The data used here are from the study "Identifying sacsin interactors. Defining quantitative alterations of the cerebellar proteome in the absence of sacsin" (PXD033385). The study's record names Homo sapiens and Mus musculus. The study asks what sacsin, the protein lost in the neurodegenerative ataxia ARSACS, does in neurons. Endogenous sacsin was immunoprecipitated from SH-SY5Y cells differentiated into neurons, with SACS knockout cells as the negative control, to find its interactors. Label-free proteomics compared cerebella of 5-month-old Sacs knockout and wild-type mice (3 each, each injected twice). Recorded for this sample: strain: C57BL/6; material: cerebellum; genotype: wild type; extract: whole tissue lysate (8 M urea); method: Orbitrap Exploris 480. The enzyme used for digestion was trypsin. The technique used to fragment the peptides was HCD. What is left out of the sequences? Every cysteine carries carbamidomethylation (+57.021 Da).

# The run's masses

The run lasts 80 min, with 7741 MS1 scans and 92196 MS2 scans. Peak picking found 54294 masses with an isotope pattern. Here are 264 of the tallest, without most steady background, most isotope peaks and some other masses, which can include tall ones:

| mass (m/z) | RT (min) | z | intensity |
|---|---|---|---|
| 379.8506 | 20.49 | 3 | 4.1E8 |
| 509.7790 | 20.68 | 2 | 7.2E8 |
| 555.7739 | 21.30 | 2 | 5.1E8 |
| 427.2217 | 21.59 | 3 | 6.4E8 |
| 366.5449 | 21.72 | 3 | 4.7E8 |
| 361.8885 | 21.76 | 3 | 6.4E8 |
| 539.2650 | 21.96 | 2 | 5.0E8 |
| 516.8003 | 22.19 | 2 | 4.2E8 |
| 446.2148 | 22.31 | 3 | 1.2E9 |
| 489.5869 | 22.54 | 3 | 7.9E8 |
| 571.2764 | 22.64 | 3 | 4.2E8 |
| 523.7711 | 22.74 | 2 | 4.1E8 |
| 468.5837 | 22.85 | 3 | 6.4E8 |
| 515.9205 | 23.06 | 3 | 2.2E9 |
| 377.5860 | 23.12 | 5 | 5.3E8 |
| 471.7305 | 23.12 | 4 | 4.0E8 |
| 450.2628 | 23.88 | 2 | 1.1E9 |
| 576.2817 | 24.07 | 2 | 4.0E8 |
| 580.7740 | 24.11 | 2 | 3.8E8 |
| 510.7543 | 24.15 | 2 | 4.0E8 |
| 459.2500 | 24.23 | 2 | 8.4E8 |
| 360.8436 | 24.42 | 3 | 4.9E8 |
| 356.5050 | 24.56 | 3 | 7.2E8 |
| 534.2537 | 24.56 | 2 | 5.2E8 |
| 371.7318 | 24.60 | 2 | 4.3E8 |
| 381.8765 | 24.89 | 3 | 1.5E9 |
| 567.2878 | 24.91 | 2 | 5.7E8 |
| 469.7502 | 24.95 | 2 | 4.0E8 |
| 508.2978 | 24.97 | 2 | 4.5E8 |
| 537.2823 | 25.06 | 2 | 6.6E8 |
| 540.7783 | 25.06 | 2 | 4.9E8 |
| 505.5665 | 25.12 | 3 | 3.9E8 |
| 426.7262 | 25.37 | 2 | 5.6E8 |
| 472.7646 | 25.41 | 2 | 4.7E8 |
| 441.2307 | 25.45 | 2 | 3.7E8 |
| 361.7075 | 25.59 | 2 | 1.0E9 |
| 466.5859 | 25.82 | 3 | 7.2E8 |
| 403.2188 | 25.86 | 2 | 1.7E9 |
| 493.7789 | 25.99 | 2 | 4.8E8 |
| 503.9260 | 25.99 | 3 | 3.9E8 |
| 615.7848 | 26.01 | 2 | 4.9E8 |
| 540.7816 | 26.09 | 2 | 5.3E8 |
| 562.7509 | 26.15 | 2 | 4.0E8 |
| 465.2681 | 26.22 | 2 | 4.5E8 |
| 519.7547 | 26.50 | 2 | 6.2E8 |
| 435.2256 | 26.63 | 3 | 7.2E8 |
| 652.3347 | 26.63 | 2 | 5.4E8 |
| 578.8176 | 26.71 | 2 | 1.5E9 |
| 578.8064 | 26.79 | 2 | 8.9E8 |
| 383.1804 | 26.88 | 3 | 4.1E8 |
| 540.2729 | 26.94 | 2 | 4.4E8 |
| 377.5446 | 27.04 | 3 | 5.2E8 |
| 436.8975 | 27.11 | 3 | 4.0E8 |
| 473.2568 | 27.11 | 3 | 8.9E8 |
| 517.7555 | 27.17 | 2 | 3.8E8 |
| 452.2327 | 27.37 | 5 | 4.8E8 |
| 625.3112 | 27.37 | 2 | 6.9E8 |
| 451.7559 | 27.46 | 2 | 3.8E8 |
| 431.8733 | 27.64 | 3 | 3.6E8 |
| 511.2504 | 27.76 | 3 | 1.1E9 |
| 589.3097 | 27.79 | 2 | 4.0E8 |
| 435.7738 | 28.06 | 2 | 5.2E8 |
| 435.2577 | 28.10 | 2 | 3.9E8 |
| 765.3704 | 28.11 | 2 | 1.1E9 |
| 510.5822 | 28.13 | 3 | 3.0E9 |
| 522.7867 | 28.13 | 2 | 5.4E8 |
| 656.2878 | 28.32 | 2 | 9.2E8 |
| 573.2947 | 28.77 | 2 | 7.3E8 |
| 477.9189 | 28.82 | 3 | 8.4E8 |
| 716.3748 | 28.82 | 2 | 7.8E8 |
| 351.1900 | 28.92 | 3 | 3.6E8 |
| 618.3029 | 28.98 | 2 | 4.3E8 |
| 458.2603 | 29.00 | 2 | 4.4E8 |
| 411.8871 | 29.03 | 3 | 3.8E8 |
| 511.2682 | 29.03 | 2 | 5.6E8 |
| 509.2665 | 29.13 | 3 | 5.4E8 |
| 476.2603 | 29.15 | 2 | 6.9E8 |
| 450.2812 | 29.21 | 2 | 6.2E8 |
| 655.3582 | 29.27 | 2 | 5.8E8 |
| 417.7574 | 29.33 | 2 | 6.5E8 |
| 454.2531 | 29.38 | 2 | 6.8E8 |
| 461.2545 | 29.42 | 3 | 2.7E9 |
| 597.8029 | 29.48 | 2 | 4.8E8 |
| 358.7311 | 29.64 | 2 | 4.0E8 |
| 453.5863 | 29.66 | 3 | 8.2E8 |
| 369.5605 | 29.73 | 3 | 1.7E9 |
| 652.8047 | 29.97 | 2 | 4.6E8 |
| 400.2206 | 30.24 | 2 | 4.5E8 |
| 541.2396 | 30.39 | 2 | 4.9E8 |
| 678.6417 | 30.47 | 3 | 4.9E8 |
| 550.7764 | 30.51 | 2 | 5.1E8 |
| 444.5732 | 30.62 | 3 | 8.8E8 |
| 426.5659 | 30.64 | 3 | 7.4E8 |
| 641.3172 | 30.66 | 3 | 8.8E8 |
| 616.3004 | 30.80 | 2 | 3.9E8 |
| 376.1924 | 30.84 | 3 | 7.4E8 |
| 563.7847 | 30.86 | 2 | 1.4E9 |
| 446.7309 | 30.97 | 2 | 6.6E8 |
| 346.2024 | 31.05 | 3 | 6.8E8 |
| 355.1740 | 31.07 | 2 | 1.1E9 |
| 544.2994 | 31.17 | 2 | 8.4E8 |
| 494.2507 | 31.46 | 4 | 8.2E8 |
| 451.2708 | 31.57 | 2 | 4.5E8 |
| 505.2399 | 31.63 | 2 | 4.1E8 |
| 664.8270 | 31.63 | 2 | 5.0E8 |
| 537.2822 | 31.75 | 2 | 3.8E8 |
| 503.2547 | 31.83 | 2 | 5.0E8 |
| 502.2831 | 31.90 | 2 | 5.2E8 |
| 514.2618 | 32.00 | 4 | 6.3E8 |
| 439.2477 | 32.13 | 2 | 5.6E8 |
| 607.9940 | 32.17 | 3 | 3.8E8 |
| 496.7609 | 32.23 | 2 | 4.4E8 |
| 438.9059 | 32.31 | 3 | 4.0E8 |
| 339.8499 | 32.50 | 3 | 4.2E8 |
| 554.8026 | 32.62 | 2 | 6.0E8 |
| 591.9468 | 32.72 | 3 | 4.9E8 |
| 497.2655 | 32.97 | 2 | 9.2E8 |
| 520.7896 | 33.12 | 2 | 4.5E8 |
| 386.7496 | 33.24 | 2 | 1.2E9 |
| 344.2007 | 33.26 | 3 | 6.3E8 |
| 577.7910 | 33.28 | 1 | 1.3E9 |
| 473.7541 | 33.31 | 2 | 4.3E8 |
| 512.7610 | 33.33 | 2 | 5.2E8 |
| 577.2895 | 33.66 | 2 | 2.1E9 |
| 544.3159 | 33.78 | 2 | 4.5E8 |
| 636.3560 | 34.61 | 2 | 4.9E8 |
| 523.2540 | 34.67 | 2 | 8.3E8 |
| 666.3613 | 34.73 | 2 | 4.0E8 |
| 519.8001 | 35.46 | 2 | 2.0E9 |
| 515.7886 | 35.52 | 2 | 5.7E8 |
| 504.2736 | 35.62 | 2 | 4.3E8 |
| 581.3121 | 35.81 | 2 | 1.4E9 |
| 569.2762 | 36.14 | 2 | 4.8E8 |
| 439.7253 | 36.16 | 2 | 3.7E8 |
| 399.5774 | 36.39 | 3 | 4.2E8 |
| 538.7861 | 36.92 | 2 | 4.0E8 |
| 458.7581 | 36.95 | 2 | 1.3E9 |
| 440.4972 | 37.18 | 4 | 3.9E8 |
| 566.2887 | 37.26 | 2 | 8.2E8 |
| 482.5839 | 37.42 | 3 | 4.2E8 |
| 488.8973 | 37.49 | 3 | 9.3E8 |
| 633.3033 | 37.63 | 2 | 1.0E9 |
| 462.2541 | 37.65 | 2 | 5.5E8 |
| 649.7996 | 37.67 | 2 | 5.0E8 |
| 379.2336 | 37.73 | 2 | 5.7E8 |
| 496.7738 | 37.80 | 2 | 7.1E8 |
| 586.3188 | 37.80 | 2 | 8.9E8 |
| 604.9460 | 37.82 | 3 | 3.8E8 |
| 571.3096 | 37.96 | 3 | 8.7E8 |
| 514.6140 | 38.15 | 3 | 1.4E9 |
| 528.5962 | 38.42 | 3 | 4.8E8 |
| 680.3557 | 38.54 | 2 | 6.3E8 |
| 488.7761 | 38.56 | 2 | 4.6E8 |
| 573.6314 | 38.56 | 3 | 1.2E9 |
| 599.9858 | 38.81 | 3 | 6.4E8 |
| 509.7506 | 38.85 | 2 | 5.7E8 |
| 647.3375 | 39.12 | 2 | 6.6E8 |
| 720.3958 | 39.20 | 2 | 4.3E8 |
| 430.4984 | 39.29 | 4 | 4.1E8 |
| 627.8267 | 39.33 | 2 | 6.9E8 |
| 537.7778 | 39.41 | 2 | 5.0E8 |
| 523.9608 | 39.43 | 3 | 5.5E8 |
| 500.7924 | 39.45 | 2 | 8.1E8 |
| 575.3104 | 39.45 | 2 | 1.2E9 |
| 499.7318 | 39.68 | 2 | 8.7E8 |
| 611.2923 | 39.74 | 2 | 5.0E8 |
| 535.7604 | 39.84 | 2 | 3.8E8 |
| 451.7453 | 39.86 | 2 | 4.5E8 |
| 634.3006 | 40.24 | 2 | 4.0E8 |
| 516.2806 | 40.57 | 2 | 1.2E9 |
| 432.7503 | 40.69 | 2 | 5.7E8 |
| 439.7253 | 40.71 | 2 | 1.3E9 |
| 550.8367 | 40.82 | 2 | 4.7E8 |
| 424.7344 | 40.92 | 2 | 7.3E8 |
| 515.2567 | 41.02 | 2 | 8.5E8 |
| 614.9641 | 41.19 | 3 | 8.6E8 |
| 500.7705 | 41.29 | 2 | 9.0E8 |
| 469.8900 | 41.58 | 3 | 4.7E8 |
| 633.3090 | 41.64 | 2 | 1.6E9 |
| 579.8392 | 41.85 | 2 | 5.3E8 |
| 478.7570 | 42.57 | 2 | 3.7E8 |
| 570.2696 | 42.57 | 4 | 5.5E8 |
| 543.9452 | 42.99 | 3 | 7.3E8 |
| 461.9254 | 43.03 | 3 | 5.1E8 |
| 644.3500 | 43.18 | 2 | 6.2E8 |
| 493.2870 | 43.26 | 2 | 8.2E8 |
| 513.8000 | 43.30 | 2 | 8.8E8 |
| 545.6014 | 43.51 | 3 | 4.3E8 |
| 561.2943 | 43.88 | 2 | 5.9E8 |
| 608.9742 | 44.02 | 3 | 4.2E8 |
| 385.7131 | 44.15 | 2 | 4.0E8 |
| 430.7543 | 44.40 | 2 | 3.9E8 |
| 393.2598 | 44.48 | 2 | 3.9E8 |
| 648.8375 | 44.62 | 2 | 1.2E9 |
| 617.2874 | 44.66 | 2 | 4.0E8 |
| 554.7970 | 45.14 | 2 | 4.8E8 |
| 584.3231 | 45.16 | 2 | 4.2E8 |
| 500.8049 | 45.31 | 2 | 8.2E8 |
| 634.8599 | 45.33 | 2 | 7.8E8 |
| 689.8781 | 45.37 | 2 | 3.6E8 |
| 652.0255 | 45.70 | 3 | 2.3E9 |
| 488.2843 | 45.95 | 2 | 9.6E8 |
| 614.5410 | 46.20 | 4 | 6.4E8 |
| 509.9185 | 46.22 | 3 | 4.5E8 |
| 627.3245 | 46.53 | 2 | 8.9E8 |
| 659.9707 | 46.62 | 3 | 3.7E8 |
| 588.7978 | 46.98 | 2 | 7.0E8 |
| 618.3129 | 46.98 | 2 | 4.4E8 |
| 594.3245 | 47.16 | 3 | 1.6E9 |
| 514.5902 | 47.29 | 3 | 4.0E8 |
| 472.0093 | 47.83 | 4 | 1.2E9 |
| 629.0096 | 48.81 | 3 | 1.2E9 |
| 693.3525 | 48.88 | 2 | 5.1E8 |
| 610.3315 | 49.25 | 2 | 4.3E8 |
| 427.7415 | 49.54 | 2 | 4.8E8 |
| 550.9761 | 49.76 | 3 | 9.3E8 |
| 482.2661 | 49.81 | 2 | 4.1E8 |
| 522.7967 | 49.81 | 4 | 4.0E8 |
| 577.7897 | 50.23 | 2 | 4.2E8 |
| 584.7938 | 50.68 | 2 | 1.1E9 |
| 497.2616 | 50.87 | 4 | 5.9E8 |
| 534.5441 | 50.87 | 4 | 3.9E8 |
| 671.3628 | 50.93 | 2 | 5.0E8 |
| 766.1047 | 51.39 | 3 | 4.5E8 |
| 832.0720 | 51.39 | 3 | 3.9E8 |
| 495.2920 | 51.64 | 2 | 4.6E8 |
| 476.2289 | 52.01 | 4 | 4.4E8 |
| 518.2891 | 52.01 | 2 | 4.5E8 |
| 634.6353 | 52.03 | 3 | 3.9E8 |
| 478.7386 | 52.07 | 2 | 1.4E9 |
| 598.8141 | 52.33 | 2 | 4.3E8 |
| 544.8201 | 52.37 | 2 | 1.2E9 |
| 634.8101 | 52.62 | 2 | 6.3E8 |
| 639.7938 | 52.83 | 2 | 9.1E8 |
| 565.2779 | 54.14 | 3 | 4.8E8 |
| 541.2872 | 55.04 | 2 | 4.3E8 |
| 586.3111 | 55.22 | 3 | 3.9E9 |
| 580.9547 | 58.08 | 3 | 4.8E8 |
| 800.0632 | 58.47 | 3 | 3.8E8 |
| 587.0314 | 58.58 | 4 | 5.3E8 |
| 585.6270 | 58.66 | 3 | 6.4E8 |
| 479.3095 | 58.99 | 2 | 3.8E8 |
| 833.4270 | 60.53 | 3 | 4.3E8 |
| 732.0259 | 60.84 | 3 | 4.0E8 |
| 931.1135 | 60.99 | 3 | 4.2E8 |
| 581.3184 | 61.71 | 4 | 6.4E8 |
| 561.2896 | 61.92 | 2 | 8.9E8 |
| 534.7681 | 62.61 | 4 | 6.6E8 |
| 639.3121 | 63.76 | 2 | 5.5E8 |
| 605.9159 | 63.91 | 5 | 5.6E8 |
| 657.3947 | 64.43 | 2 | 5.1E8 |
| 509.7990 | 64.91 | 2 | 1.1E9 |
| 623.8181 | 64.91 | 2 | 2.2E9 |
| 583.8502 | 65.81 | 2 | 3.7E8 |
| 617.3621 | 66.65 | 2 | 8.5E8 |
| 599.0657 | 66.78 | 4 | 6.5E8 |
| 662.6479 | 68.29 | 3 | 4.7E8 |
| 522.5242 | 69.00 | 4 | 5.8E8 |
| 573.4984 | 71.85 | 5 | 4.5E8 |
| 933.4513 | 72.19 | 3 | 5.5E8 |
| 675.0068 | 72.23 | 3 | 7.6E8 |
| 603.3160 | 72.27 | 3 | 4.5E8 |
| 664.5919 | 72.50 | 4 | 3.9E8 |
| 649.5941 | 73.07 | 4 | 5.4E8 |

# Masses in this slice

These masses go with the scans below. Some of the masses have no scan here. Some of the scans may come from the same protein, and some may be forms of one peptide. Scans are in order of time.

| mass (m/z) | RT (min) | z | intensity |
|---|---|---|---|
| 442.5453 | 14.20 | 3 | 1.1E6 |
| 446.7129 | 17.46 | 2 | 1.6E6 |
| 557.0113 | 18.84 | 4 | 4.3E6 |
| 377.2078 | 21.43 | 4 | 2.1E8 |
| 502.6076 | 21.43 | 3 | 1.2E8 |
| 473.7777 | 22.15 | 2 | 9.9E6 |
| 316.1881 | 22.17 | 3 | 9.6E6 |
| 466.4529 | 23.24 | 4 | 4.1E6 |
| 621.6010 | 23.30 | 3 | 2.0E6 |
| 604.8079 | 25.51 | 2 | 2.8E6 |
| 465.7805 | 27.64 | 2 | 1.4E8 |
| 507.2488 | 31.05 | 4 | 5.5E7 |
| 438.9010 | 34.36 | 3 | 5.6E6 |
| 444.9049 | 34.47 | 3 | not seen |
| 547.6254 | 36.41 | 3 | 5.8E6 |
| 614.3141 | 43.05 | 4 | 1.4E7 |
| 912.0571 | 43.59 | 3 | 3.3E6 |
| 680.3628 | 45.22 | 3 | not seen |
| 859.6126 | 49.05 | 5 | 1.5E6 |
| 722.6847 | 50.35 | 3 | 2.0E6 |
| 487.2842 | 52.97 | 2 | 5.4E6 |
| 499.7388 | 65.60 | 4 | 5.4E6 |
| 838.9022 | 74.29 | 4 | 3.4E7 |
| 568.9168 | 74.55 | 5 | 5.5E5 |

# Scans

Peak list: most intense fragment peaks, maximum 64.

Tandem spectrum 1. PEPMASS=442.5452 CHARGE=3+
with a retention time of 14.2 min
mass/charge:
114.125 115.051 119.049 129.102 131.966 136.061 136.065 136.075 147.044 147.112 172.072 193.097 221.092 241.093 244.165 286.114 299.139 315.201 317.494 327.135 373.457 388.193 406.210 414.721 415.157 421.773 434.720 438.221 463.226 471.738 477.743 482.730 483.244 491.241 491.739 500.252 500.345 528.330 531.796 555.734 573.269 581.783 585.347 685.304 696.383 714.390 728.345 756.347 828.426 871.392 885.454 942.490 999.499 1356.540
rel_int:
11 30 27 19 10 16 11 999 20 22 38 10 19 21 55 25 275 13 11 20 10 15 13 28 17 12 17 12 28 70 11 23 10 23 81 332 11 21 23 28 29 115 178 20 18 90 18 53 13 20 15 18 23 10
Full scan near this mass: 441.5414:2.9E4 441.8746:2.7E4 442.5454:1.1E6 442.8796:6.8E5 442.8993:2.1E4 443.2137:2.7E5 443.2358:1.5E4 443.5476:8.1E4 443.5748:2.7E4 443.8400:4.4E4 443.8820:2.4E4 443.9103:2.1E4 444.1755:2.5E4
Matched peaks: 147.112 is y1, 244.165 is y2, 315.201 is y3, 528.330 is y5, 585.347 is y6, 714.390 is y7, 828.426 is y8, 414.721 is y8++, 885.454 is y9, 942.490 is y10, 471.738 is y10++, 999.499 is y11, 500.252 is y11++, 581.783 is y12++, 388.193 is y12+++, 327.135 is b2, 129.102 is y1-H2O, 696.383 is y7-H2O, 406.210 is y8-NH3++, 434.720 is y9-NH3++, 463.226 is y10-NH3++, 491.241 is y11-H2O++, 491.739 is y11-NH3++, 573.269 is y12-NH3++, 299.139 is a2, 115.051 is int(GG), 172.072 is int(GN), 193.097 is int(YG-CO), 221.092 is int(YG), 286.114 is int(GGGN), 136.075 is imm Y
Sequence: YYGGGNEGGRAPK - 99%
From: Heterogeneous nuclear ribonucleoprotein L (Hnrnpl, Q8R081)

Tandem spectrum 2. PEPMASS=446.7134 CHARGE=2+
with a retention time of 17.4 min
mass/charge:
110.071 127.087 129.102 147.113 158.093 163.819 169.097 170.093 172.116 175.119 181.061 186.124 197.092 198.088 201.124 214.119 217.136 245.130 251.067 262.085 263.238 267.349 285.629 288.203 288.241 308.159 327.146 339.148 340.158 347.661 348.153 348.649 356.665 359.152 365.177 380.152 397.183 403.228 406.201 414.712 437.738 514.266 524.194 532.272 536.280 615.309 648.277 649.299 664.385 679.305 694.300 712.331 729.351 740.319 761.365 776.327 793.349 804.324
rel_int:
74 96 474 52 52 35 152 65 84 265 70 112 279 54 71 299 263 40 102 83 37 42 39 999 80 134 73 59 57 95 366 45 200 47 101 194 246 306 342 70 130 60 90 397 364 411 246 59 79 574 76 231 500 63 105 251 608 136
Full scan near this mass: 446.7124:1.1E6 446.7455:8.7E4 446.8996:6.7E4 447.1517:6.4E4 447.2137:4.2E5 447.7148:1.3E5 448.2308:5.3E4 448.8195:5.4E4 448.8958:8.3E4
Matched peaks: 175.119 is y1, 288.203 is y2, 403.228 is y3, 532.272 is y4, 679.305 is y5, 340.158 is y5++, 793.349 is y6, 397.183 is y6++, 214.119 is b2, 158.093 is y1-NH3, 514.266 is y4-H2O, 615.309 is y5-CH4SO, 308.159 is y5-CH4SO++, 729.351 is y6-CH4SO, 776.327 is y6-NH3, 365.177 is y6-CH4SO++, 197.092 is b2-NH3, 186.124 is a2, 414.712 is p-CH4SO++, 262.085 is int(NM(ox))
Sequence: VNM(ox)EDLR - 99%
From: Septin-11 (Septin11, Q8C1B7) (or a close relative)

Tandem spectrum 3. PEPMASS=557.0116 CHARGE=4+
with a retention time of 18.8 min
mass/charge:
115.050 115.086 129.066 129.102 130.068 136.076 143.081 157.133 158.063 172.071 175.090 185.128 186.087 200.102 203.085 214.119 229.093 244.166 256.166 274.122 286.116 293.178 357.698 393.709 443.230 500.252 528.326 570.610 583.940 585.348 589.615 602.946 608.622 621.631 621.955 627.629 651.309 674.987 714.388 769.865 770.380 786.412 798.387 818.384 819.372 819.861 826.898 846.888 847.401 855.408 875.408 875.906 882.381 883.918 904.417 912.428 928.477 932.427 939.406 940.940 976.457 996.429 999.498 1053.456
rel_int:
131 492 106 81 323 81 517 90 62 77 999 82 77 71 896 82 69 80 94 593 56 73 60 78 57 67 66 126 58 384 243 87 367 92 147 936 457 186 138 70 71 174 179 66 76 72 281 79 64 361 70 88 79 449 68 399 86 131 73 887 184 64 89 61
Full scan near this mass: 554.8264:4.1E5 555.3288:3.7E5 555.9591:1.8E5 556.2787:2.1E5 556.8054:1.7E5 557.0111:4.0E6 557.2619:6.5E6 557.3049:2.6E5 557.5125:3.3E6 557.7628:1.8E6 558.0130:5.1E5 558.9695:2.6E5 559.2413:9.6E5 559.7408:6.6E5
Relative to scan 1, this peptide measures about 899.40 Da heavier. The peaks in common include that scan's y2, y5, y6, y7, y11 and y11++.
Matched peaks: 244.166 is y2, 528.326 is y5, 585.348 is y6, 293.178 is y6++, 714.388 is y7, 357.698 is y7++, 443.230 is y9++, 999.498 is y11, 500.252 is y11++, 798.387 is y16++, 826.898 is y17++, 855.408 is y18++, 570.610 is y18+++, 883.918 is y19++, 589.615 is y19+++, 912.428 is y20++, 608.622 is y20+++, 940.940 is y21++, 627.629 is y21+++, 976.457 is y22++, 651.309 is y22+++, 674.987 is y23+++, 203.085 is b2, 274.122 is b3, 129.102 is y1-H2O, 818.384 is y17-NH3++, 846.888 is y18-NH3++, 875.408 is y19-NH3++, 932.427 is y21-NH3++, 175.090 is a2, 115.050 is int(GG), 115.086 is int(AA-CO), 129.066 is int(AG), 143.081 is int(AA), 172.071 is int(GN), 186.087 is int(AGG), 200.102 is int(AAG), 214.119 is int(AAA), 229.093 is int(GGN), 286.116 is int(GGGN), 136.076 is imm Y, 875.906 is y19-NH3++ isotope
Sequence: MAAAGGGGGGGRYYGGGNEGGRAPK - 99%
From: Heterogeneous nuclear ribonucleoprotein L (Hnrnpl, Q8R081)

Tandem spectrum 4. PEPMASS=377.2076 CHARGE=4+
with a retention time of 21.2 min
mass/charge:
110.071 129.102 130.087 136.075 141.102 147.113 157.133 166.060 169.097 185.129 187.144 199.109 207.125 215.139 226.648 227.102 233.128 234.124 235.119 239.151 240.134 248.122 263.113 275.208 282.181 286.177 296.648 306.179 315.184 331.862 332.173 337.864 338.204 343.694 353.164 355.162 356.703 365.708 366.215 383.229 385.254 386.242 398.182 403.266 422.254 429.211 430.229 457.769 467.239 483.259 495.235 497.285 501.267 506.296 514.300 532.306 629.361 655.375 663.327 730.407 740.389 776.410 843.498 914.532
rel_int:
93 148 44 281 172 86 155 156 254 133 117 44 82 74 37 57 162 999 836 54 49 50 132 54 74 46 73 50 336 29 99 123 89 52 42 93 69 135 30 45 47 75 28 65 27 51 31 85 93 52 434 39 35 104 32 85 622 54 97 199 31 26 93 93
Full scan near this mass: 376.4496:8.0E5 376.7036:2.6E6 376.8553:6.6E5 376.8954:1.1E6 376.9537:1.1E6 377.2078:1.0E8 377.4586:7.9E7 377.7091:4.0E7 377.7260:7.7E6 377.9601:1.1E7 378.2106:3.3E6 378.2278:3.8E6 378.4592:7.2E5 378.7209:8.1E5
Matched peaks: 147.113 is y1, 275.208 is y2, 403.266 is y3, 532.306 is y4, 629.361 is y5, 315.184 is y5++, 730.407 is y6, 365.708 is y6++, 843.498 is y7, 422.254 is y7++, 914.532 is y8, 457.769 is y8++, 506.296 is y9++, 337.864 is y9+++, 235.119 is b2, 332.173 is b3, 495.235 is b4, 248.122 is b4++, 296.648 is b5++, 663.327 is b6, 776.410 is b7, 129.102 is y1-H2O, 130.087 is y1-NH3, 385.254 is y3-H2O, 386.242 is y3-NH3, 514.300 is y4-H2O, 306.179 is y5-H2O++, 356.703 is y6-H2O++, 497.285 is y9-H2O++, 430.229 is b8-H2O++, 207.125 is a2, 467.239 is a4, 141.102 is int(PA-CO), 157.133 is int(AL-CO), 169.097 is int(PA), 185.129 is int(AL), 187.144 is int(LT-CO), 199.109 is int(TP), 215.139 is int(LT), 227.102 is int(PE), 282.181 is int(PAL), 286.177 is int(ALT), 355.162 is int(PEQ), 383.229 is int(PALT), 398.182 is int(HPY), 429.211 is int(PYPA), 483.259 is int(PEQK), 110.071 is imm H, 136.075 is imm Y
Sequence: PHPYPALTPEQKK - 99%
From: Fructose-bisphosphate aldolase A (Aldoa, P05064)

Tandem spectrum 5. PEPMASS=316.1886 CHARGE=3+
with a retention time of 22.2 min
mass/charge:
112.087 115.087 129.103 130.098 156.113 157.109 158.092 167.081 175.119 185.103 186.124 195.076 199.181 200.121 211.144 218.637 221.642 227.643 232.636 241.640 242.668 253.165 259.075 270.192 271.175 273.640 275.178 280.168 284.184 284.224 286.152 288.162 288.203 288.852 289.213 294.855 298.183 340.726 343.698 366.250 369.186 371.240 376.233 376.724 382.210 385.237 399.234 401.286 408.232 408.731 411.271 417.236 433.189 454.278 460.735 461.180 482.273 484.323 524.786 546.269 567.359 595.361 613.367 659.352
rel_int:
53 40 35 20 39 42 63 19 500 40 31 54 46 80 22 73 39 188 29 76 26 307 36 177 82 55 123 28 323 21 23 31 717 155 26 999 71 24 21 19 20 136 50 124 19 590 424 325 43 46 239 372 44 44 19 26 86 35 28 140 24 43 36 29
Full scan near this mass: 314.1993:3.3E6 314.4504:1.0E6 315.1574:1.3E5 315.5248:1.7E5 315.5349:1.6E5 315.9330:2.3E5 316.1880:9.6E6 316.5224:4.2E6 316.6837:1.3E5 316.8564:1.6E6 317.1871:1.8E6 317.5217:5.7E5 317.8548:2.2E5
Matched peaks: 175.119 is y1, 288.203 is y2, 401.286 is y3, 417.236 is y6++, 270.192 is b2, 399.234 is b3, 200.121 is b3++, 546.269 is b4, 273.640 is b4++, 659.352 is b5, 157.109 is y1-H2O, 158.092 is y1-NH3, 271.175 is y2-NH3, 484.323 is y4-CH4SO, 613.367 is y5-CH4SO, 385.237 is y6-CH4SO++, 408.232 is y6-H2O++, 253.165 is b2-NH3, 382.210 is b3-NH3, 482.273 is b4-CH4SO, 371.240 is a3, 294.855 is p-CH4SO+++, 286.152 is int(RE), 112.087 is imm R-NH3
Sequence: LREM(ox)LIR - 99%
From: Septin-11 (Septin11, Q8C1B7) (or a close relative)

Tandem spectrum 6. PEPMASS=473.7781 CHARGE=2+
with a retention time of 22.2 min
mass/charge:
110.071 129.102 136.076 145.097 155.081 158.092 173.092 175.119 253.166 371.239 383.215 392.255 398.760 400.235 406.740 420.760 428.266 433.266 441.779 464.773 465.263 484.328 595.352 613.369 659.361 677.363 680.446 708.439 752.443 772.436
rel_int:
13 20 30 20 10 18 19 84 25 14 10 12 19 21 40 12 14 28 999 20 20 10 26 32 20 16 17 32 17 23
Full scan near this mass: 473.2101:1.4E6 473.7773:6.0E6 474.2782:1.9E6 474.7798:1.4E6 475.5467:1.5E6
Matched peaks: 175.119 is y1, 677.363 is y5, 659.361 is b5, 772.436 is b6, 158.092 is y1-NH3, 613.369 is y5-CH4SO, 253.166 is b2-NH3, 595.352 is b5-CH4SO, 708.439 is b6-CH4SO, 371.239 is a3, 441.779 is p-CH4SO++, 464.773 is p-H2O++, 465.263 is p-NH3++
Sequence: LREM(ox)LIR - 90%
From: Septin-11 (Septin11, Q8C1B7) (or a close relative)

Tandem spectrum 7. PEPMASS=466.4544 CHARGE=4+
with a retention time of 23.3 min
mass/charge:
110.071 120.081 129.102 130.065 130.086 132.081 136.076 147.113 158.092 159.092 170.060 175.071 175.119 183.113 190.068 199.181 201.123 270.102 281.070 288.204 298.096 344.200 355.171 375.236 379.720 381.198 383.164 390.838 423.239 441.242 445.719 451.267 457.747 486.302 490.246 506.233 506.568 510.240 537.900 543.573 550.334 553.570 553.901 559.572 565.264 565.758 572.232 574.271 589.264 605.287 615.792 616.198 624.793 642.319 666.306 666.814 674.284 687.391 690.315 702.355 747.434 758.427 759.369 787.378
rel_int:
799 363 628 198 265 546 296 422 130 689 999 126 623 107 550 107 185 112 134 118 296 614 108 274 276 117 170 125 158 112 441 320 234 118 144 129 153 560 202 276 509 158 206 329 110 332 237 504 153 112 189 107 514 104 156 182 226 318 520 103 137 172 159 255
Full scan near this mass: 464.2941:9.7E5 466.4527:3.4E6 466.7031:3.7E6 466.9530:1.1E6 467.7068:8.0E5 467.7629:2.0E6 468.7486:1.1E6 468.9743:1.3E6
Matched peaks: 175.119 is y1, 288.204 is y2, 375.236 is y3, 605.287 is y5, 381.198 is y6++, 445.719 is y7++, 510.240 is y8++, 574.271 is y9++, 624.793 is y10++, 690.315 is y11++, 506.233 is y12+++, 559.572 is y13+++, 158.092 is y1-NH3, 565.264 is y9-H2O++, 565.758 is y9-NH3++, 615.792 is y10-H2O++, 110.071 is imm H, 159.092 is imm W, 506.568 is y12+++ isotope
Sequence: WCHMTQEERDDSLR - 99%
From: Uncharacterized protein KIAA0513 (Kiaa0513, Q8R0A7)

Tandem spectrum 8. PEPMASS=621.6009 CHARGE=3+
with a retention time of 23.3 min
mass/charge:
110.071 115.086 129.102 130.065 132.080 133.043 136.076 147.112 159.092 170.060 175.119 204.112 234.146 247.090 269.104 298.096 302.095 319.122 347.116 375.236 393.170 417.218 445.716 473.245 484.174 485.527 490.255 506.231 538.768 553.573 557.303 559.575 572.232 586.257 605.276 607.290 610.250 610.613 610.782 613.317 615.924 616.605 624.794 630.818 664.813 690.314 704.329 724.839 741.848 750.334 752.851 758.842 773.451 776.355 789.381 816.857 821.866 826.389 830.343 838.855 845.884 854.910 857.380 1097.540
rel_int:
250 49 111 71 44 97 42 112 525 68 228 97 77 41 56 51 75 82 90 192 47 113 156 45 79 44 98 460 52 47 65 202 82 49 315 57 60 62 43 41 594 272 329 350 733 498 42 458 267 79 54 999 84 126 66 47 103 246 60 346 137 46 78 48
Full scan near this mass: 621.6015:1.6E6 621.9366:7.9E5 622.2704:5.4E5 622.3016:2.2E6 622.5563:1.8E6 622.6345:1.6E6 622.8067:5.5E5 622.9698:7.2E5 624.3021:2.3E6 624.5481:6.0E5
The same neutral mass as scan 7, in a different charge state and at about the same time. The peaks in common include scan 7's y1, y3, y7++, y10++, y11++, y12+++ and y13+++.
Matched peaks: 175.119 is y1, 375.236 is y3, 490.255 is y4, 445.716 is y7++, 624.794 is y10++, 690.314 is y11++, 758.842 is y12++, 506.231 is y12+++, 838.855 is y13++, 559.575 is y13+++, 347.116 is b2, 484.174 is b3, 750.334 is y12-NH3++, 830.343 is y13-NH3++, 319.122 is a2, 615.924 is p-NH3+++, 269.104 is int(HM), 298.096 is int(CH), 110.071 is imm H, 133.043 is imm C(cam), 159.092 is imm W
Sequence: WCHMTQEERDDSLR - 99%
From: Uncharacterized protein KIAA0513 (Kiaa0513, Q8R0A7)

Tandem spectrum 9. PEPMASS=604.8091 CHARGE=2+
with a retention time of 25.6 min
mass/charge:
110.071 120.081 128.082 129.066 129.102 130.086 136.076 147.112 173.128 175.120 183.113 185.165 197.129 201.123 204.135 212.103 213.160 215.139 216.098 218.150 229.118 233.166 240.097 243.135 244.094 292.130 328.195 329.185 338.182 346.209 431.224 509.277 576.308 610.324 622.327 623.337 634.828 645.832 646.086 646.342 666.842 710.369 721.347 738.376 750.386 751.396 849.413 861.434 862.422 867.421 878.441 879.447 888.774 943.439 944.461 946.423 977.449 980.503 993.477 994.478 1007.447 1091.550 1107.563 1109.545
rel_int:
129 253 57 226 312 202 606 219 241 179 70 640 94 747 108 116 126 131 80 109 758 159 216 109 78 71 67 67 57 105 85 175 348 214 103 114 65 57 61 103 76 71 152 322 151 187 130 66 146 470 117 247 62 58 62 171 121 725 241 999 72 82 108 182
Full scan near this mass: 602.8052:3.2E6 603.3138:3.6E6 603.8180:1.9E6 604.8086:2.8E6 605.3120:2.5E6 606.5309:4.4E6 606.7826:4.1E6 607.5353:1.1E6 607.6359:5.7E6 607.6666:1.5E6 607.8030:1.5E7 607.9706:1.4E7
Matched peaks: 147.112 is y1, 218.150 is y2, 346.209 is y3, 509.277 is y4, 610.324 is y5, 738.376 is y6, 867.421 is y7, 980.503 is y8, 1109.545 is y9, 229.118 is b2, 129.102 is y1-H2O, 130.086 is y1-NH3, 329.185 is y3-NH3, 721.347 is y6-NH3, 849.413 is y7-H2O, 201.123 is a2, 215.139 is int(EL-CO), 243.135 is int(EL), 292.130 is int(YQ), 136.076 is imm Y
Sequence: VELEQTYQAK - 99%
From: Lamin-B2 (Lmnb2, P21619)

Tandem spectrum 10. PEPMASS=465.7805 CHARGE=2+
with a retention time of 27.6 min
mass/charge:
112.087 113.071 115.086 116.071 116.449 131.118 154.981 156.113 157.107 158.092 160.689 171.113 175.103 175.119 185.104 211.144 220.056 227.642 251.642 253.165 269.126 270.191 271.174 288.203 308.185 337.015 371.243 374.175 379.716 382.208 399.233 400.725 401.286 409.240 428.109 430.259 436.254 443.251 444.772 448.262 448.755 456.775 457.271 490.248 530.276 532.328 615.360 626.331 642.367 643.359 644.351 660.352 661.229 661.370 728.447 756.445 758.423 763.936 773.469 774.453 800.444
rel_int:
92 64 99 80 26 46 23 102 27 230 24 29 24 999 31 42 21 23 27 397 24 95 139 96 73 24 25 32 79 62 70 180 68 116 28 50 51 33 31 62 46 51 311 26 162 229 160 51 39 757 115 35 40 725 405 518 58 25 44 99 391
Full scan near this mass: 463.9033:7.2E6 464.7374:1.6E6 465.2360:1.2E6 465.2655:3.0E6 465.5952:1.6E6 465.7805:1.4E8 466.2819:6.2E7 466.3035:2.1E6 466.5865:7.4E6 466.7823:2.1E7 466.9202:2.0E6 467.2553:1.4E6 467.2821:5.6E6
Against scan 6, this peptide measures about 16.00 Da lighter. Shared peaks include scan 6's y1. Shifted by that mass: scan 6's b5 to 643.359, b6 to 756.445, y5 to 661.370.
Matched peaks: 175.119 is y1, 288.203 is y2, 401.286 is y3, 532.328 is y4, 661.370 is y5, 409.240 is y6++, 270.191 is b2, 399.233 is b3, 530.276 is b4, 643.359 is b5, 756.445 is b6, 157.107 is y1-H2O, 158.092 is y1-NH3, 271.174 is y2-NH3, 644.351 is y5-NH3, 800.444 is y6-NH3, 400.725 is y6-NH3++, 253.165 is b2-NH3, 382.208 is b3-NH3, 626.331 is b5-NH3, 371.243 is a3, 615.360 is a5, 728.447 is a6, 456.775 is p-H2O++, 457.271 is p-NH3++, 374.175 is int(EML), 112.087 is imm R-NH3
Sequence: LREMLIR - 99%
From: Septin-11 (Septin11, Q8C1B7) (or a close relative)

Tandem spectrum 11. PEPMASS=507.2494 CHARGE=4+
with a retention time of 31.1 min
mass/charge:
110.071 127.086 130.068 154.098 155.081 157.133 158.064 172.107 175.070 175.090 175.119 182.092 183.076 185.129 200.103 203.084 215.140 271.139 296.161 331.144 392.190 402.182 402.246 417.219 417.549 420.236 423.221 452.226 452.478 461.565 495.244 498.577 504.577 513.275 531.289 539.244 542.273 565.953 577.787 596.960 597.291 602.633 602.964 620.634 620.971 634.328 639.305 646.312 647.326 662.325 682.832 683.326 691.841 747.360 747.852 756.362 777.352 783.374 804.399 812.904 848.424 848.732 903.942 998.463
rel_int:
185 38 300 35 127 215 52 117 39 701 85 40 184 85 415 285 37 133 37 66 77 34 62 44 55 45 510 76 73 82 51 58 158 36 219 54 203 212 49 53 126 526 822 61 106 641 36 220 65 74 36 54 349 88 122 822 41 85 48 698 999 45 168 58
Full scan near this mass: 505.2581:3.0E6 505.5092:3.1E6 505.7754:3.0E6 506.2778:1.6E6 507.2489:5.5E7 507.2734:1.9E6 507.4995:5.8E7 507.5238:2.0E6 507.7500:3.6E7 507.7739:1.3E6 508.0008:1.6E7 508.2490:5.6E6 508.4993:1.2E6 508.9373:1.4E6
Matched peaks: 175.119 is y1, 402.246 is y3, 531.289 is y4, 646.312 is y5, 783.374 is y6, 392.190 is y6++, 998.463 is y8, 577.787 is y9++, 634.328 is y10++, 423.221 is y10+++, 691.841 is y11++, 461.565 is y11+++, 756.362 is y12++, 504.577 is y12+++, 812.904 is y13++, 542.273 is y13+++, 848.424 is y14++, 565.953 is y14+++, 203.084 is b2, 331.144 is b3, 402.182 is b4, 513.275 is y4-H2O, 682.832 is y11-H2O++, 683.326 is y11-NH3++, 747.360 is y12-H2O++, 747.852 is y12-NH3++, 804.399 is y13-NH3++, 903.942 is y15-NH3++, 175.090 is a2, 157.133 is int(AL-CO), 172.107 is int(AQ-CO), 185.129 is int(AL), 200.103 is int(AQ), 271.139 is int(AQA), 110.071 is imm H
Sequence: MAQALEDLRSQHDEQVR - 99%
From: Lamin-B2 (Lmnb2, P21619)

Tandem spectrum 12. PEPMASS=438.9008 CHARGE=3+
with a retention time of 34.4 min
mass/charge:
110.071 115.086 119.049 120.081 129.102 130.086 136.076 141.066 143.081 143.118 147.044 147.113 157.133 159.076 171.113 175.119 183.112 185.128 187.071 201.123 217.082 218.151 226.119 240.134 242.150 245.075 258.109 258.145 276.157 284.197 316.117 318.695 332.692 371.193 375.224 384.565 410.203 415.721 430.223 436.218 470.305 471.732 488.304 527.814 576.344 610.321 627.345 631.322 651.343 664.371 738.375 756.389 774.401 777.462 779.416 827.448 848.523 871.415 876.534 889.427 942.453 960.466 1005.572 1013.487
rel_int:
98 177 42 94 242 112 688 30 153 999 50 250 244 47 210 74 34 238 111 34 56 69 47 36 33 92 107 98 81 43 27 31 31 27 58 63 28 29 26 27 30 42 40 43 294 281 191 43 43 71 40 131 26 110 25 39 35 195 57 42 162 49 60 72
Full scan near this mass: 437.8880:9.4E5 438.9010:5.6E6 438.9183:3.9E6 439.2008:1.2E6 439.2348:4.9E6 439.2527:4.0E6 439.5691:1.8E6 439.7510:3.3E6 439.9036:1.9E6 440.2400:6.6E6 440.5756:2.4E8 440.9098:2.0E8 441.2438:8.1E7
Matched peaks: 147.113 is y1, 218.151 is y2, 774.401 is y8, 889.427 is y9, 960.466 is y10, 171.113 is b2, 284.197 is b3, 129.102 is y1-H2O, 130.086 is y1-NH3, 201.123 is y2-NH3, 627.345 is y7-H2O, 756.389 is y8-H2O, 871.415 is y9-H2O, 942.453 is y10-H2O, 471.732 is y10-H2O++, 1013.487 is y11-H2O, 143.118 is a2, 115.086 is int(AA-CO), 141.066 is int(TG-H2O), 143.081 is int(AA), 157.133 is int(LA-CO), 159.076 is int(TG), 185.128 is int(LA), 187.071 is int(AD), 217.082 is int(DE-CO), 240.134 is int(GSI-H2O), 245.075 is int(DE), 258.109 is int(AAD), 258.145 is int(GSI), 371.193 is int(LAAD)
Sequence: GILAADES(-h2o)TGSIAK - 65% / GILAADE(-h2o)STGSIAK - 10% / GILAADEST(-h2o)GSIAK - 5%
The site of the modification is ambiguous.
From: Fructose-bisphosphate aldolase A (Aldoa, P05064), if the peptide is right

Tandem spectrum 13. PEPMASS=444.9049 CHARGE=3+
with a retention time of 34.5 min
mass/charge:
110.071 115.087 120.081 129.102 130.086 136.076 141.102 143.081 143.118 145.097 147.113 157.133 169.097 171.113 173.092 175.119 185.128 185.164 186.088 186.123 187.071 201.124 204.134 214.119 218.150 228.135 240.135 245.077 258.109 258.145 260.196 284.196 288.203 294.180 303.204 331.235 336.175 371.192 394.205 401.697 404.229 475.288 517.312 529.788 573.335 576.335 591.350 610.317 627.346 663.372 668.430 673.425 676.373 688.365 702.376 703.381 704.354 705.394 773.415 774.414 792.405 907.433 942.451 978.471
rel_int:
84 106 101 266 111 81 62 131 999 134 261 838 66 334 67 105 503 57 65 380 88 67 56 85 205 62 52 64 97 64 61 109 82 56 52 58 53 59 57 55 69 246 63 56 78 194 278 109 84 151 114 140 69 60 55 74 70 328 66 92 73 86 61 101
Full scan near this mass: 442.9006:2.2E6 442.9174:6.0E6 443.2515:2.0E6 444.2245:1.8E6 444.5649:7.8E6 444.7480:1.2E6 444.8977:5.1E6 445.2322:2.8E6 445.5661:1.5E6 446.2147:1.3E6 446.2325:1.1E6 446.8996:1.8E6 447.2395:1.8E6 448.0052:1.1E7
Matched peaks: 147.113 is y1, 218.150 is y2, 331.235 is y3, 475.288 is y5, 576.335 is y6, 663.372 is y7, 792.405 is y8, 907.433 is y9, 978.471 is y10, 171.113 is b2, 284.196 is b3, 129.102 is y1-H2O, 130.086 is y1-NH3, 201.124 is y2-NH3, 143.118 is a2, 240.135 is int(GSI-H2O), 258.109 is int(AAD), 258.145 is int(GSI), 371.192 is int(LAAD)
Sequence: GILAADESTGSIAK - 99%
From: Fructose-bisphosphate aldolase A (Aldoa, P05064)

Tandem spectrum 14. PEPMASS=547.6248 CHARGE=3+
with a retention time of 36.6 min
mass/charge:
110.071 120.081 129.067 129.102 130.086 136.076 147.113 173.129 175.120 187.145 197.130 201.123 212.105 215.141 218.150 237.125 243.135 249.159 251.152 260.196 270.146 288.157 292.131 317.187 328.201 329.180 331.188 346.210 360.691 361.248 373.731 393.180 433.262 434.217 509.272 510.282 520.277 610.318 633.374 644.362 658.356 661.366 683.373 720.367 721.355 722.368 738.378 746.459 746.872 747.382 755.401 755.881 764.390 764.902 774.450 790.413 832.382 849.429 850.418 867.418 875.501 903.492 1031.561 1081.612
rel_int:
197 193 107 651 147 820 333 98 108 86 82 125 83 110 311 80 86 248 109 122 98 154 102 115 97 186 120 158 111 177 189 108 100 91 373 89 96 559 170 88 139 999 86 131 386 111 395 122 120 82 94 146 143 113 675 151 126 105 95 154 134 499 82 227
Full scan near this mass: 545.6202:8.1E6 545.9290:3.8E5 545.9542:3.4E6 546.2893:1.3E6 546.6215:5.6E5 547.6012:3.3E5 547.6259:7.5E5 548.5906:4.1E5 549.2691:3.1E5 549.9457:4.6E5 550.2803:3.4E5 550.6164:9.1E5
Against scan 9, this peptide measures about 432.25 Da heavier. Recurring here: that scan's y1, y2, y3, y4, y5, y6 and y7. Shifted by that mass: that scan's b2 to 661.366 (b5 here).
Matched peaks: 147.113 is y1, 218.150 is y2, 346.210 is y3, 509.272 is y4, 610.318 is y5, 738.378 is y6, 867.418 is y7, 434.217 is y7++, 764.390 is y12++, 661.366 is b5, 331.188 is b5++, 774.450 is b6, 903.492 is b7, 1031.561 is b8, 129.102 is y1-H2O, 130.086 is y1-NH3, 201.123 is y2-NH3, 329.180 is y3-NH3, 720.367 is y6-H2O, 721.355 is y6-NH3, 360.691 is y6-H2O++, 755.881 is y12-NH3++, 249.159 is a2, 633.374 is a5, 746.459 is a6, 875.501 is a7, 215.141 is int(EL-CO), 243.135 is int(EL), 292.131 is int(YQ), 136.076 is imm Y
Sequence: LYRVELEQTYQAK - 99%
From: Lamin-B2 (Lmnb2, P21619)

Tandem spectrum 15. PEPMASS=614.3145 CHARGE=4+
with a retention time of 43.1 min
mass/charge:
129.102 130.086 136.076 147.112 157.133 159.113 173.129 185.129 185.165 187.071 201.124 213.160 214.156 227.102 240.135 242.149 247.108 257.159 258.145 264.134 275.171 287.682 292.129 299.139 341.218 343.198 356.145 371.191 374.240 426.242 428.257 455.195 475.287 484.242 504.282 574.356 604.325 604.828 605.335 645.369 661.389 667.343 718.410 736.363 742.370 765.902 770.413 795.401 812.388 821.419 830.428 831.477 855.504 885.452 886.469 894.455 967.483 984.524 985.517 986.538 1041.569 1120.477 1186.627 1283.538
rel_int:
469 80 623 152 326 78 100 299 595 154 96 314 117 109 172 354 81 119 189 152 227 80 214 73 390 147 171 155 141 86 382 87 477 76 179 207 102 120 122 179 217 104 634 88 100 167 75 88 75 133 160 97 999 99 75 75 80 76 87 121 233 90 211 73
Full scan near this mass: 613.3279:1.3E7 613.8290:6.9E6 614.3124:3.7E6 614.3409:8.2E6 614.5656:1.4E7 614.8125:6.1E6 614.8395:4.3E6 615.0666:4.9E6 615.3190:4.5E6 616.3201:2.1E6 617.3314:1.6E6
Matched peaks: 147.112 is y1, 275.171 is y2, 374.240 is y3, 475.287 is y4, 574.356 is y5, 287.682 is y5++, 661.389 is y6, 718.410 is y7, 1186.627 is y11, 765.902 is y14++, 830.428 is y15++, 894.455 is y16++, 213.160 is b2, 341.218 is b3, 504.282 is b4, 667.343 is b5, 795.401 is b6, 812.388 is b13++, 129.102 is y1-H2O, 130.086 is y1-NH3, 257.159 is y2-H2O, 258.145 is y2-NH3, 821.419 is y15-H2O++, 885.452 is y16-H2O++, 967.483 is y17-NH3++, 185.165 is a2, 173.129 is int(VT-CO), 201.124 is int(VT), 214.156 is int(LQ-CO), 227.102 is int(PE), 242.149 is int(LQ), 264.134 is int(QY-CO), 292.129 is int(QY), 356.145 is int(PEE), 455.195 is int(QYY), 484.242 is int(EKPE), 136.076 is imm Y
Sequence: VLQYYQESEKPEELGSVTVQK - 99%
From: Mitochondrial carrier homolog 2 (Mtch2, Q791V5)

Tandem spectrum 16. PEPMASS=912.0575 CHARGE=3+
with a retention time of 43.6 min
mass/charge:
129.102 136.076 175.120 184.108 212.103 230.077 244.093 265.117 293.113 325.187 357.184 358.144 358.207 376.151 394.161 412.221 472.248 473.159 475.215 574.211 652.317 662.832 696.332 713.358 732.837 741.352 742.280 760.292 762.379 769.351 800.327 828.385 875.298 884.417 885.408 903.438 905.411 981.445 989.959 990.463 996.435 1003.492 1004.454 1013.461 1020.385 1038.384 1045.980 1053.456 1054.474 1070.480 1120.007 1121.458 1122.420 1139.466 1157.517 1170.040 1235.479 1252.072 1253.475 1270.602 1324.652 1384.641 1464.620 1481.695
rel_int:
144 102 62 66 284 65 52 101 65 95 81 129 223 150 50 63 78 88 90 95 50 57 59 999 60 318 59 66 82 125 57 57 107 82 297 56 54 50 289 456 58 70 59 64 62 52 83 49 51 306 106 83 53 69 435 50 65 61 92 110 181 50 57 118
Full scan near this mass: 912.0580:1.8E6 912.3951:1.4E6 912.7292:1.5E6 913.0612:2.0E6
Matched peaks: 358.207 is y3, 472.248 is y4, 713.358 is y7, 357.184 is y7++, 828.385 is y8, 885.408 is y9, 1013.461 is y10, 1070.480 is y11, 1157.517 is y12, 1270.602 is y13, 1384.641 is y14, 1481.695 is y15, 741.352 is y15++, 230.077 is b2, 473.159 is b4, 574.211 is b5, 760.292 is b6, 1038.384 is b8, 1253.475 is b10, 129.102 is y1-H2O, 696.332 is y7-NH3, 996.435 is y10-NH3, 1053.456 is y11-NH3, 732.837 is y15-NH3++, 742.280 is b6-H2O, 1020.385 is b8-H2O, 1122.420 is b9-NH3, 1235.479 is b10-H2O, 184.108 is int(NP-CO), 212.103 is int(NP), 244.093 is int(DQ), 265.117 is int(YT), 325.187 is int(PNL), 412.221 is int(PNLS), 136.076 is imm Y
Sequence: NDQDTWDYTNPNLSGQGDPGSNPNK - 99%
From: Heterogeneous nuclear ribonucleoprotein L (Hnrnpl, Q8R081)

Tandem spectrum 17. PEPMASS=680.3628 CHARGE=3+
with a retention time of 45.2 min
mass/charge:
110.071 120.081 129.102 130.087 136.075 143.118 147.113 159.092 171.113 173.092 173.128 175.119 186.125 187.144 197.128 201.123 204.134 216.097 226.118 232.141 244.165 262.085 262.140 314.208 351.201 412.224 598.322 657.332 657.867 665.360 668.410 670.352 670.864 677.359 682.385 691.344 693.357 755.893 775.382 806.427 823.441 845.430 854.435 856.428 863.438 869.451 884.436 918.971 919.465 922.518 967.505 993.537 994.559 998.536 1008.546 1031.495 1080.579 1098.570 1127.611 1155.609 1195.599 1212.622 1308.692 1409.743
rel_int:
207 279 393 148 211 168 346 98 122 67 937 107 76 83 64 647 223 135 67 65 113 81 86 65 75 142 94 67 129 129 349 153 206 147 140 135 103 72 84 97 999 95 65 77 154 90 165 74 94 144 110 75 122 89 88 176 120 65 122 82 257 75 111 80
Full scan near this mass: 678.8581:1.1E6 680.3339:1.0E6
Matched peaks: 147.113 is y1, 598.322 is y5, 823.441 is y7, 412.224 is y7++, 922.518 is y8, 993.537 is y9, 1080.579 is y10, 1195.599 is y11, 1308.692 is y12, 1409.743 is y13, 755.893 is y14++, 863.438 is y16++, 201.123 is b2, 314.208 is b3, 129.102 is y1-H2O, 130.087 is y1-NH3, 806.427 is y7-NH3, 854.435 is y16-H2O++, 967.505 is y18-H2O++, 173.128 is a2, 143.118 is int(AV-CO), 171.113 is int(AV), 197.128 is int(VP), 216.097 is int(SQ), 226.118 is int(PQ), 110.071 is imm H
Sequence: SLISQTTIDSAVPQHNSLK - 99%
From: Protein prenyltransferase alpha subunit repeat containing 1 (Ptar1, A0A494B9V8)

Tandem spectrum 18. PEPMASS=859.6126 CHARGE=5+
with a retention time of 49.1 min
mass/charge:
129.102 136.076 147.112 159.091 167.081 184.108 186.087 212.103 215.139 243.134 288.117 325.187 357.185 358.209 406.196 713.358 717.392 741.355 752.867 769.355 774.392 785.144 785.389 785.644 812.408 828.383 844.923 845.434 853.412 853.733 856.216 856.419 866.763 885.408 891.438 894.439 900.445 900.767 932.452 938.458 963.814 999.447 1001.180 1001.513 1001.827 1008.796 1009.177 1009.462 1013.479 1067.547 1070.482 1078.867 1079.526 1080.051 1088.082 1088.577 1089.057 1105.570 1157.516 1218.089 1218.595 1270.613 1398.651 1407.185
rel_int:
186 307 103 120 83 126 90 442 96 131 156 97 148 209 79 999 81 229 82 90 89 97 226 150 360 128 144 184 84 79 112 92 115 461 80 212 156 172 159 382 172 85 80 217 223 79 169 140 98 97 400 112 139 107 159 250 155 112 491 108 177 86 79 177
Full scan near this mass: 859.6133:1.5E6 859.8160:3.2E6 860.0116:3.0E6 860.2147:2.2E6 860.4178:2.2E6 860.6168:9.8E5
Relative to scan 16, the neutral mass is about 1559.88 Da heavier. Shared peaks include scan 16's y7++, y8, y9, y10, y11, y12, y13 and y15++.
Matched peaks: 147.112 is y1, 358.209 is y3, 713.358 is y7, 357.185 is y7++, 828.383 is y8, 885.408 is y9, 1013.479 is y10, 1070.482 is y11, 1157.516 is y12, 1270.613 is y13, 741.355 is y15++, 243.134 is b2, 406.196 is b3, 1067.547 is b18++, 1218.089 is b20++, 812.408 is b20+++, 866.763 is b21+++, 900.445 is b22+++, 1407.185 is b23++, 938.458 is b23+++, 129.102 is y1-H2O, 1398.651 is b23-NH3++, 215.139 is a2, 856.216 is p-NH3^5, 184.108 is int(NP-CO), 186.087 is int(GQ), 212.103 is int(NP), 325.187 is int(PNL), 136.076 is imm Y, 159.091 is imm W, 856.419 is p-NH3^5 isotope, 1218.595 is b20++ isotope
Sequence: IEYAKPTRLNVFKNDQDTWDYTNPNLSGQGDPGSNPNK - 90%
From: Heterogeneous nuclear ribonucleoprotein L (Hnrnpl, Q8R081)

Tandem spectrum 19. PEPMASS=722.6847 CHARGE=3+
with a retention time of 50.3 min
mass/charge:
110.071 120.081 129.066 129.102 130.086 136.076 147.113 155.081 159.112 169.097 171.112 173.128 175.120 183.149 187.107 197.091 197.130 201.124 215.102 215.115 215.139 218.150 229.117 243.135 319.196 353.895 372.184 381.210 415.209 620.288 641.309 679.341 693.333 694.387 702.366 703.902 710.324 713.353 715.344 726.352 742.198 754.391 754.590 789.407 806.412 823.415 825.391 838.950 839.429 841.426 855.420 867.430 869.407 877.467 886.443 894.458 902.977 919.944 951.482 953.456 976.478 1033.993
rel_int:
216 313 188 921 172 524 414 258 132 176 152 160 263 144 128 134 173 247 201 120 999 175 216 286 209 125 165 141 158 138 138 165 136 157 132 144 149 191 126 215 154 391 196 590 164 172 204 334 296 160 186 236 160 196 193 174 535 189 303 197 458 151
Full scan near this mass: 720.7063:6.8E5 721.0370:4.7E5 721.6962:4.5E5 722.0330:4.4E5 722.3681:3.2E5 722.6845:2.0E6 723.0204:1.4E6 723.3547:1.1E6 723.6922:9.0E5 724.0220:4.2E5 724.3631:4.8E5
Matched peaks: 147.113 is y1, 381.210 is y3, 694.387 is y6, 823.415 is y7, 951.482 is y8, 855.420 is y14++, 919.944 is y15++, 976.478 is y16++, 1033.993 is y17++, 215.102 is b2, 129.102 is y1-H2O, 130.086 is y1-NH3, 197.091 is b2-H2O, 869.407 is b7-H2O, 187.107 is a2, 120.081 is imm F
Sequence: VDLENRCQSLQEELAFSK - 99%
From: Lamin-B2 (Lmnb2, P21619)

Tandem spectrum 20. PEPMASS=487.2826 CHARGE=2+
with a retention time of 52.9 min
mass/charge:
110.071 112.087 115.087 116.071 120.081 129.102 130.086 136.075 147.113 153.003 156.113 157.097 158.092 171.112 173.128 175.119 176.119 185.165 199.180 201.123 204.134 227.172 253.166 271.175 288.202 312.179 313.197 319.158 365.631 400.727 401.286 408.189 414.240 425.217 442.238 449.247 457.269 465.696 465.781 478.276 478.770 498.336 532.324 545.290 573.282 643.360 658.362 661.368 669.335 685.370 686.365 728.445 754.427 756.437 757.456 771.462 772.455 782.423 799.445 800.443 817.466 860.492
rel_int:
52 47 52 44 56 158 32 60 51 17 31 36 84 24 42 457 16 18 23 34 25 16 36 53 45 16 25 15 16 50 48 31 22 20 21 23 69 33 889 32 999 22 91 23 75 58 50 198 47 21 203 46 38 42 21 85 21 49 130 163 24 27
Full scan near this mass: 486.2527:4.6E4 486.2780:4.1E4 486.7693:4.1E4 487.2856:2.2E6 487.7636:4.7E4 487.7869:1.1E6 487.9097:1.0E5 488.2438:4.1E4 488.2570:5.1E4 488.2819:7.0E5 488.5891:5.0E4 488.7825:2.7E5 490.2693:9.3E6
Relative to scan 10, this peptide measures about 43.00 Da heavier. Shared peaks include scan 10's y1, y2, y3, y4 and y5. Moved by the same mass: that scan's b2 to 313.197, b3 to 442.238, b4 to 573.282, b5 to 686.365, b6 to 799.445.
Matched peaks: 175.119 is y1, 288.202 is y2, 401.286 is y3, 532.324 is y4, 661.368 is y5, 817.466 is y6, 157.097 is b1, 313.197 is b2, 442.238 is b3, 573.282 is b4, 686.365 is b5, 799.445 is b6, 158.092 is y1-NH3, 271.175 is y2-NH3, 643.360 is y5-H2O, 800.443 is y6-NH3, 400.727 is y6-NH3++, 425.217 is b3-NH3, 669.335 is b5-NH3, 782.423 is b6-NH3, 129.102 is a1, 414.240 is a3, 478.276 is p-H2O++, 478.770 is p-NH3++, 112.087 is imm R-NH3
Sequence: (carb)-LREMLIR - 85%
From: Septin-11 (Septin11, Q8C1B7) (or a close relative)

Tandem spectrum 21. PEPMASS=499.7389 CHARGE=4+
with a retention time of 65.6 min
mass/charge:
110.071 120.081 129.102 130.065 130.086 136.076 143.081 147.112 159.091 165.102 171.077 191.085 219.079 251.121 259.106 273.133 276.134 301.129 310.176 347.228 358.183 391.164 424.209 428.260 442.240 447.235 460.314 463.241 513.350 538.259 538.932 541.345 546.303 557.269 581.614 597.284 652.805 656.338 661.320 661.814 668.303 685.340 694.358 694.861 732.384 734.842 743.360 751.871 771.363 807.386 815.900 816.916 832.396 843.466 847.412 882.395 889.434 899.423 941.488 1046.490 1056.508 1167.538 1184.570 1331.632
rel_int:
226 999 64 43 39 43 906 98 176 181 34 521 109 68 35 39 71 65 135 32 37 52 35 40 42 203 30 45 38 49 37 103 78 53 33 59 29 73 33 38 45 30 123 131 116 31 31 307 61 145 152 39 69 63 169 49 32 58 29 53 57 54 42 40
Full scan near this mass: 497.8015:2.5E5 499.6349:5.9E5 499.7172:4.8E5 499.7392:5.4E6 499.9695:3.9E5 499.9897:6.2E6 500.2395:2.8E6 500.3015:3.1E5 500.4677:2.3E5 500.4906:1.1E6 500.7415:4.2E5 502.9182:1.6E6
Matched peaks: 147.112 is y1, 310.176 is y2, 447.235 is y3, 546.303 is y4, 732.384 is y5, 847.412 is y6, 424.209 is y6++, 694.358 is y11++, 463.241 is y11+++, 751.871 is y12++, 815.900 is y13++, 889.434 is y14++, 219.079 is b2, 129.102 is y1-H2O, 130.086 is y1-NH3, 358.183 is y5-NH3++, 743.360 is y12-NH3++, 807.386 is y13-NH3++, 191.085 is a2, 273.133 is int(HY-CO), 276.134 is int(FQ), 301.129 is int(HY), 391.164 is int(FQD), 442.240 is int(VRDA), 110.071 is imm H, 120.081 is imm F, 136.076 is imm Y, 159.091 is imm W, 694.861 is y11++ isotope
Sequence: SMFQDVRDAVDWVHYK - 99%
From: Cytosolic purine 5'-nucleotidase (Nt5c2, Q3V1L4)

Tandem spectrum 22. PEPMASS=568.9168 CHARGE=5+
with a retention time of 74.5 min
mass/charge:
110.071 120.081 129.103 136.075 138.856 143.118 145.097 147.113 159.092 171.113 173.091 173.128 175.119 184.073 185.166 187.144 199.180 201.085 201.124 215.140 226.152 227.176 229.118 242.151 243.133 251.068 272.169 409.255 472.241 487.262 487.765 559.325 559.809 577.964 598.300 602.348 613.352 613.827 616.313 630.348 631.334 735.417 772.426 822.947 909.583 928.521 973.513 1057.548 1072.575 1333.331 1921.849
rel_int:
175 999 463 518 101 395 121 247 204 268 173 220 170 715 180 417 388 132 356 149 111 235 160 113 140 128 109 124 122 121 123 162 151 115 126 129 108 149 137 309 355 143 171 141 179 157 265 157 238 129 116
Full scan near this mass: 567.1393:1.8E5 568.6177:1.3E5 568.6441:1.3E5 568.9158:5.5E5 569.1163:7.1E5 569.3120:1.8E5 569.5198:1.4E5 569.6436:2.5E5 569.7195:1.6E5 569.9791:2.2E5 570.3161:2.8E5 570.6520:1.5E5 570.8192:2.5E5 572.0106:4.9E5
Matched peaks: 147.113 is y1, 630.348 is y5, 973.513 is y8, 487.262 is y8++, 1072.575 is y9, 772.426 is y14++, 822.947 is y15++, 173.091 is b2, 129.103 is y1-H2O, 145.097 is a2, 487.765 is y8++ isotope
Sequence: TALLDAAGVASLLTTAEAVVTEIPKEEK - 90%
From: 60 kDa heat shock protein, mitochondrial (Hspd1, P63038)

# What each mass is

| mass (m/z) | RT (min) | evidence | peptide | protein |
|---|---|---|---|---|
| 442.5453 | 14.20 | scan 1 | YYGGGNEGGRAPK | Hnrnpl |
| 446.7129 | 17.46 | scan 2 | VNM(ox)EDLR | Septin11 (or a close relative) |
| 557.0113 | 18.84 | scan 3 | MAAAGGGGGGGRYYGGGNEGGRAPK | Hnrnpl |
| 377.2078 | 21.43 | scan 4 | PHPYPALTPEQKK | Aldoa |
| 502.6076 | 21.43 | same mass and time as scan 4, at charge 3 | PHPYPALTPEQKK | Aldoa |
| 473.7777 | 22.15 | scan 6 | LREM(ox)LIR | Septin11 (or a close relative) |
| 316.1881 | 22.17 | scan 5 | LREM(ox)LIR | Septin11 (or a close relative) |
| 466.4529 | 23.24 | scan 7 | WCHMTQEERDDSLR | Kiaa0513 |
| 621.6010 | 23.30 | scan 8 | WCHMTQEERDDSLR | Kiaa0513 |
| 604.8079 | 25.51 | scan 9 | VELEQTYQAK | Lmnb2 |
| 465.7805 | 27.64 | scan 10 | LREMLIR | Septin11 (or a close relative) |
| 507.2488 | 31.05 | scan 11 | MAQALEDLRSQHDEQVR | Lmnb2 |
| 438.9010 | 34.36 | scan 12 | GILAADES(-h2o)TGSIAK (uncertain) | Aldoa, if the peptide is right |
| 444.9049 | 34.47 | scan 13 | GILAADESTGSIAK | Aldoa |
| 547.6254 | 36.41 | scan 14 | LYRVELEQTYQAK | Lmnb2 |
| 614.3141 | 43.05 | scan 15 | VLQYYQESEKPEELGSVTVQK | Mtch2 |
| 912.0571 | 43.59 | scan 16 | NDQDTWDYTNPNLSGQGDPGSNPNK | Hnrnpl |
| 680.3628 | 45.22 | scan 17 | SLISQTTIDSAVPQHNSLK | Ptar1 |
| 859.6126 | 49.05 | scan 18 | IEYAKPTRLNVFKNDQDTWDYTNPNLSGQGDPGSNPNK | Hnrnpl |
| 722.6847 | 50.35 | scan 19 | VDLENRCQSLQEELAFSK | Lmnb2 |
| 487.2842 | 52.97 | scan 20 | (carb)-LREMLIR | Septin11 (or a close relative) |
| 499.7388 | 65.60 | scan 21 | SMFQDVRDAVDWVHYK | Nt5c2 |
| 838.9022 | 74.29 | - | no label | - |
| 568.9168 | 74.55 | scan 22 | TALLDAAGVASLLTTAEAVVTEIPKEEK | Hspd1 |

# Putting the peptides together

- Scans 1, 3, 16 and 18: 4 peptides of Heterogeneous nuclear ribonucleoprotein L (Hnrnpl, Q8R081). These scans cover residues 35-59 and 262-299 of its 586 residues.
- Scans 2, 5, 6, 10 and 20: 2 peptides of Septin-11 (Septin11, Q8C1B7). These scans cover residues 273-286 of its 431 residues. Each could also come from a close relative.
- Scans 4 and 13: 2 peptides of Fructose-bisphosphate aldolase A (Aldoa, P05064). These scans cover residues 2-14 and 29-42 of its 364 residues. Scan 12 may belong here too.
- Scans 9, 11, 14 and 19: 4 peptides of Lamin-B2 (Lmnb2, P21619). These scans cover residues 184-201 and 234-263 of its 596 residues.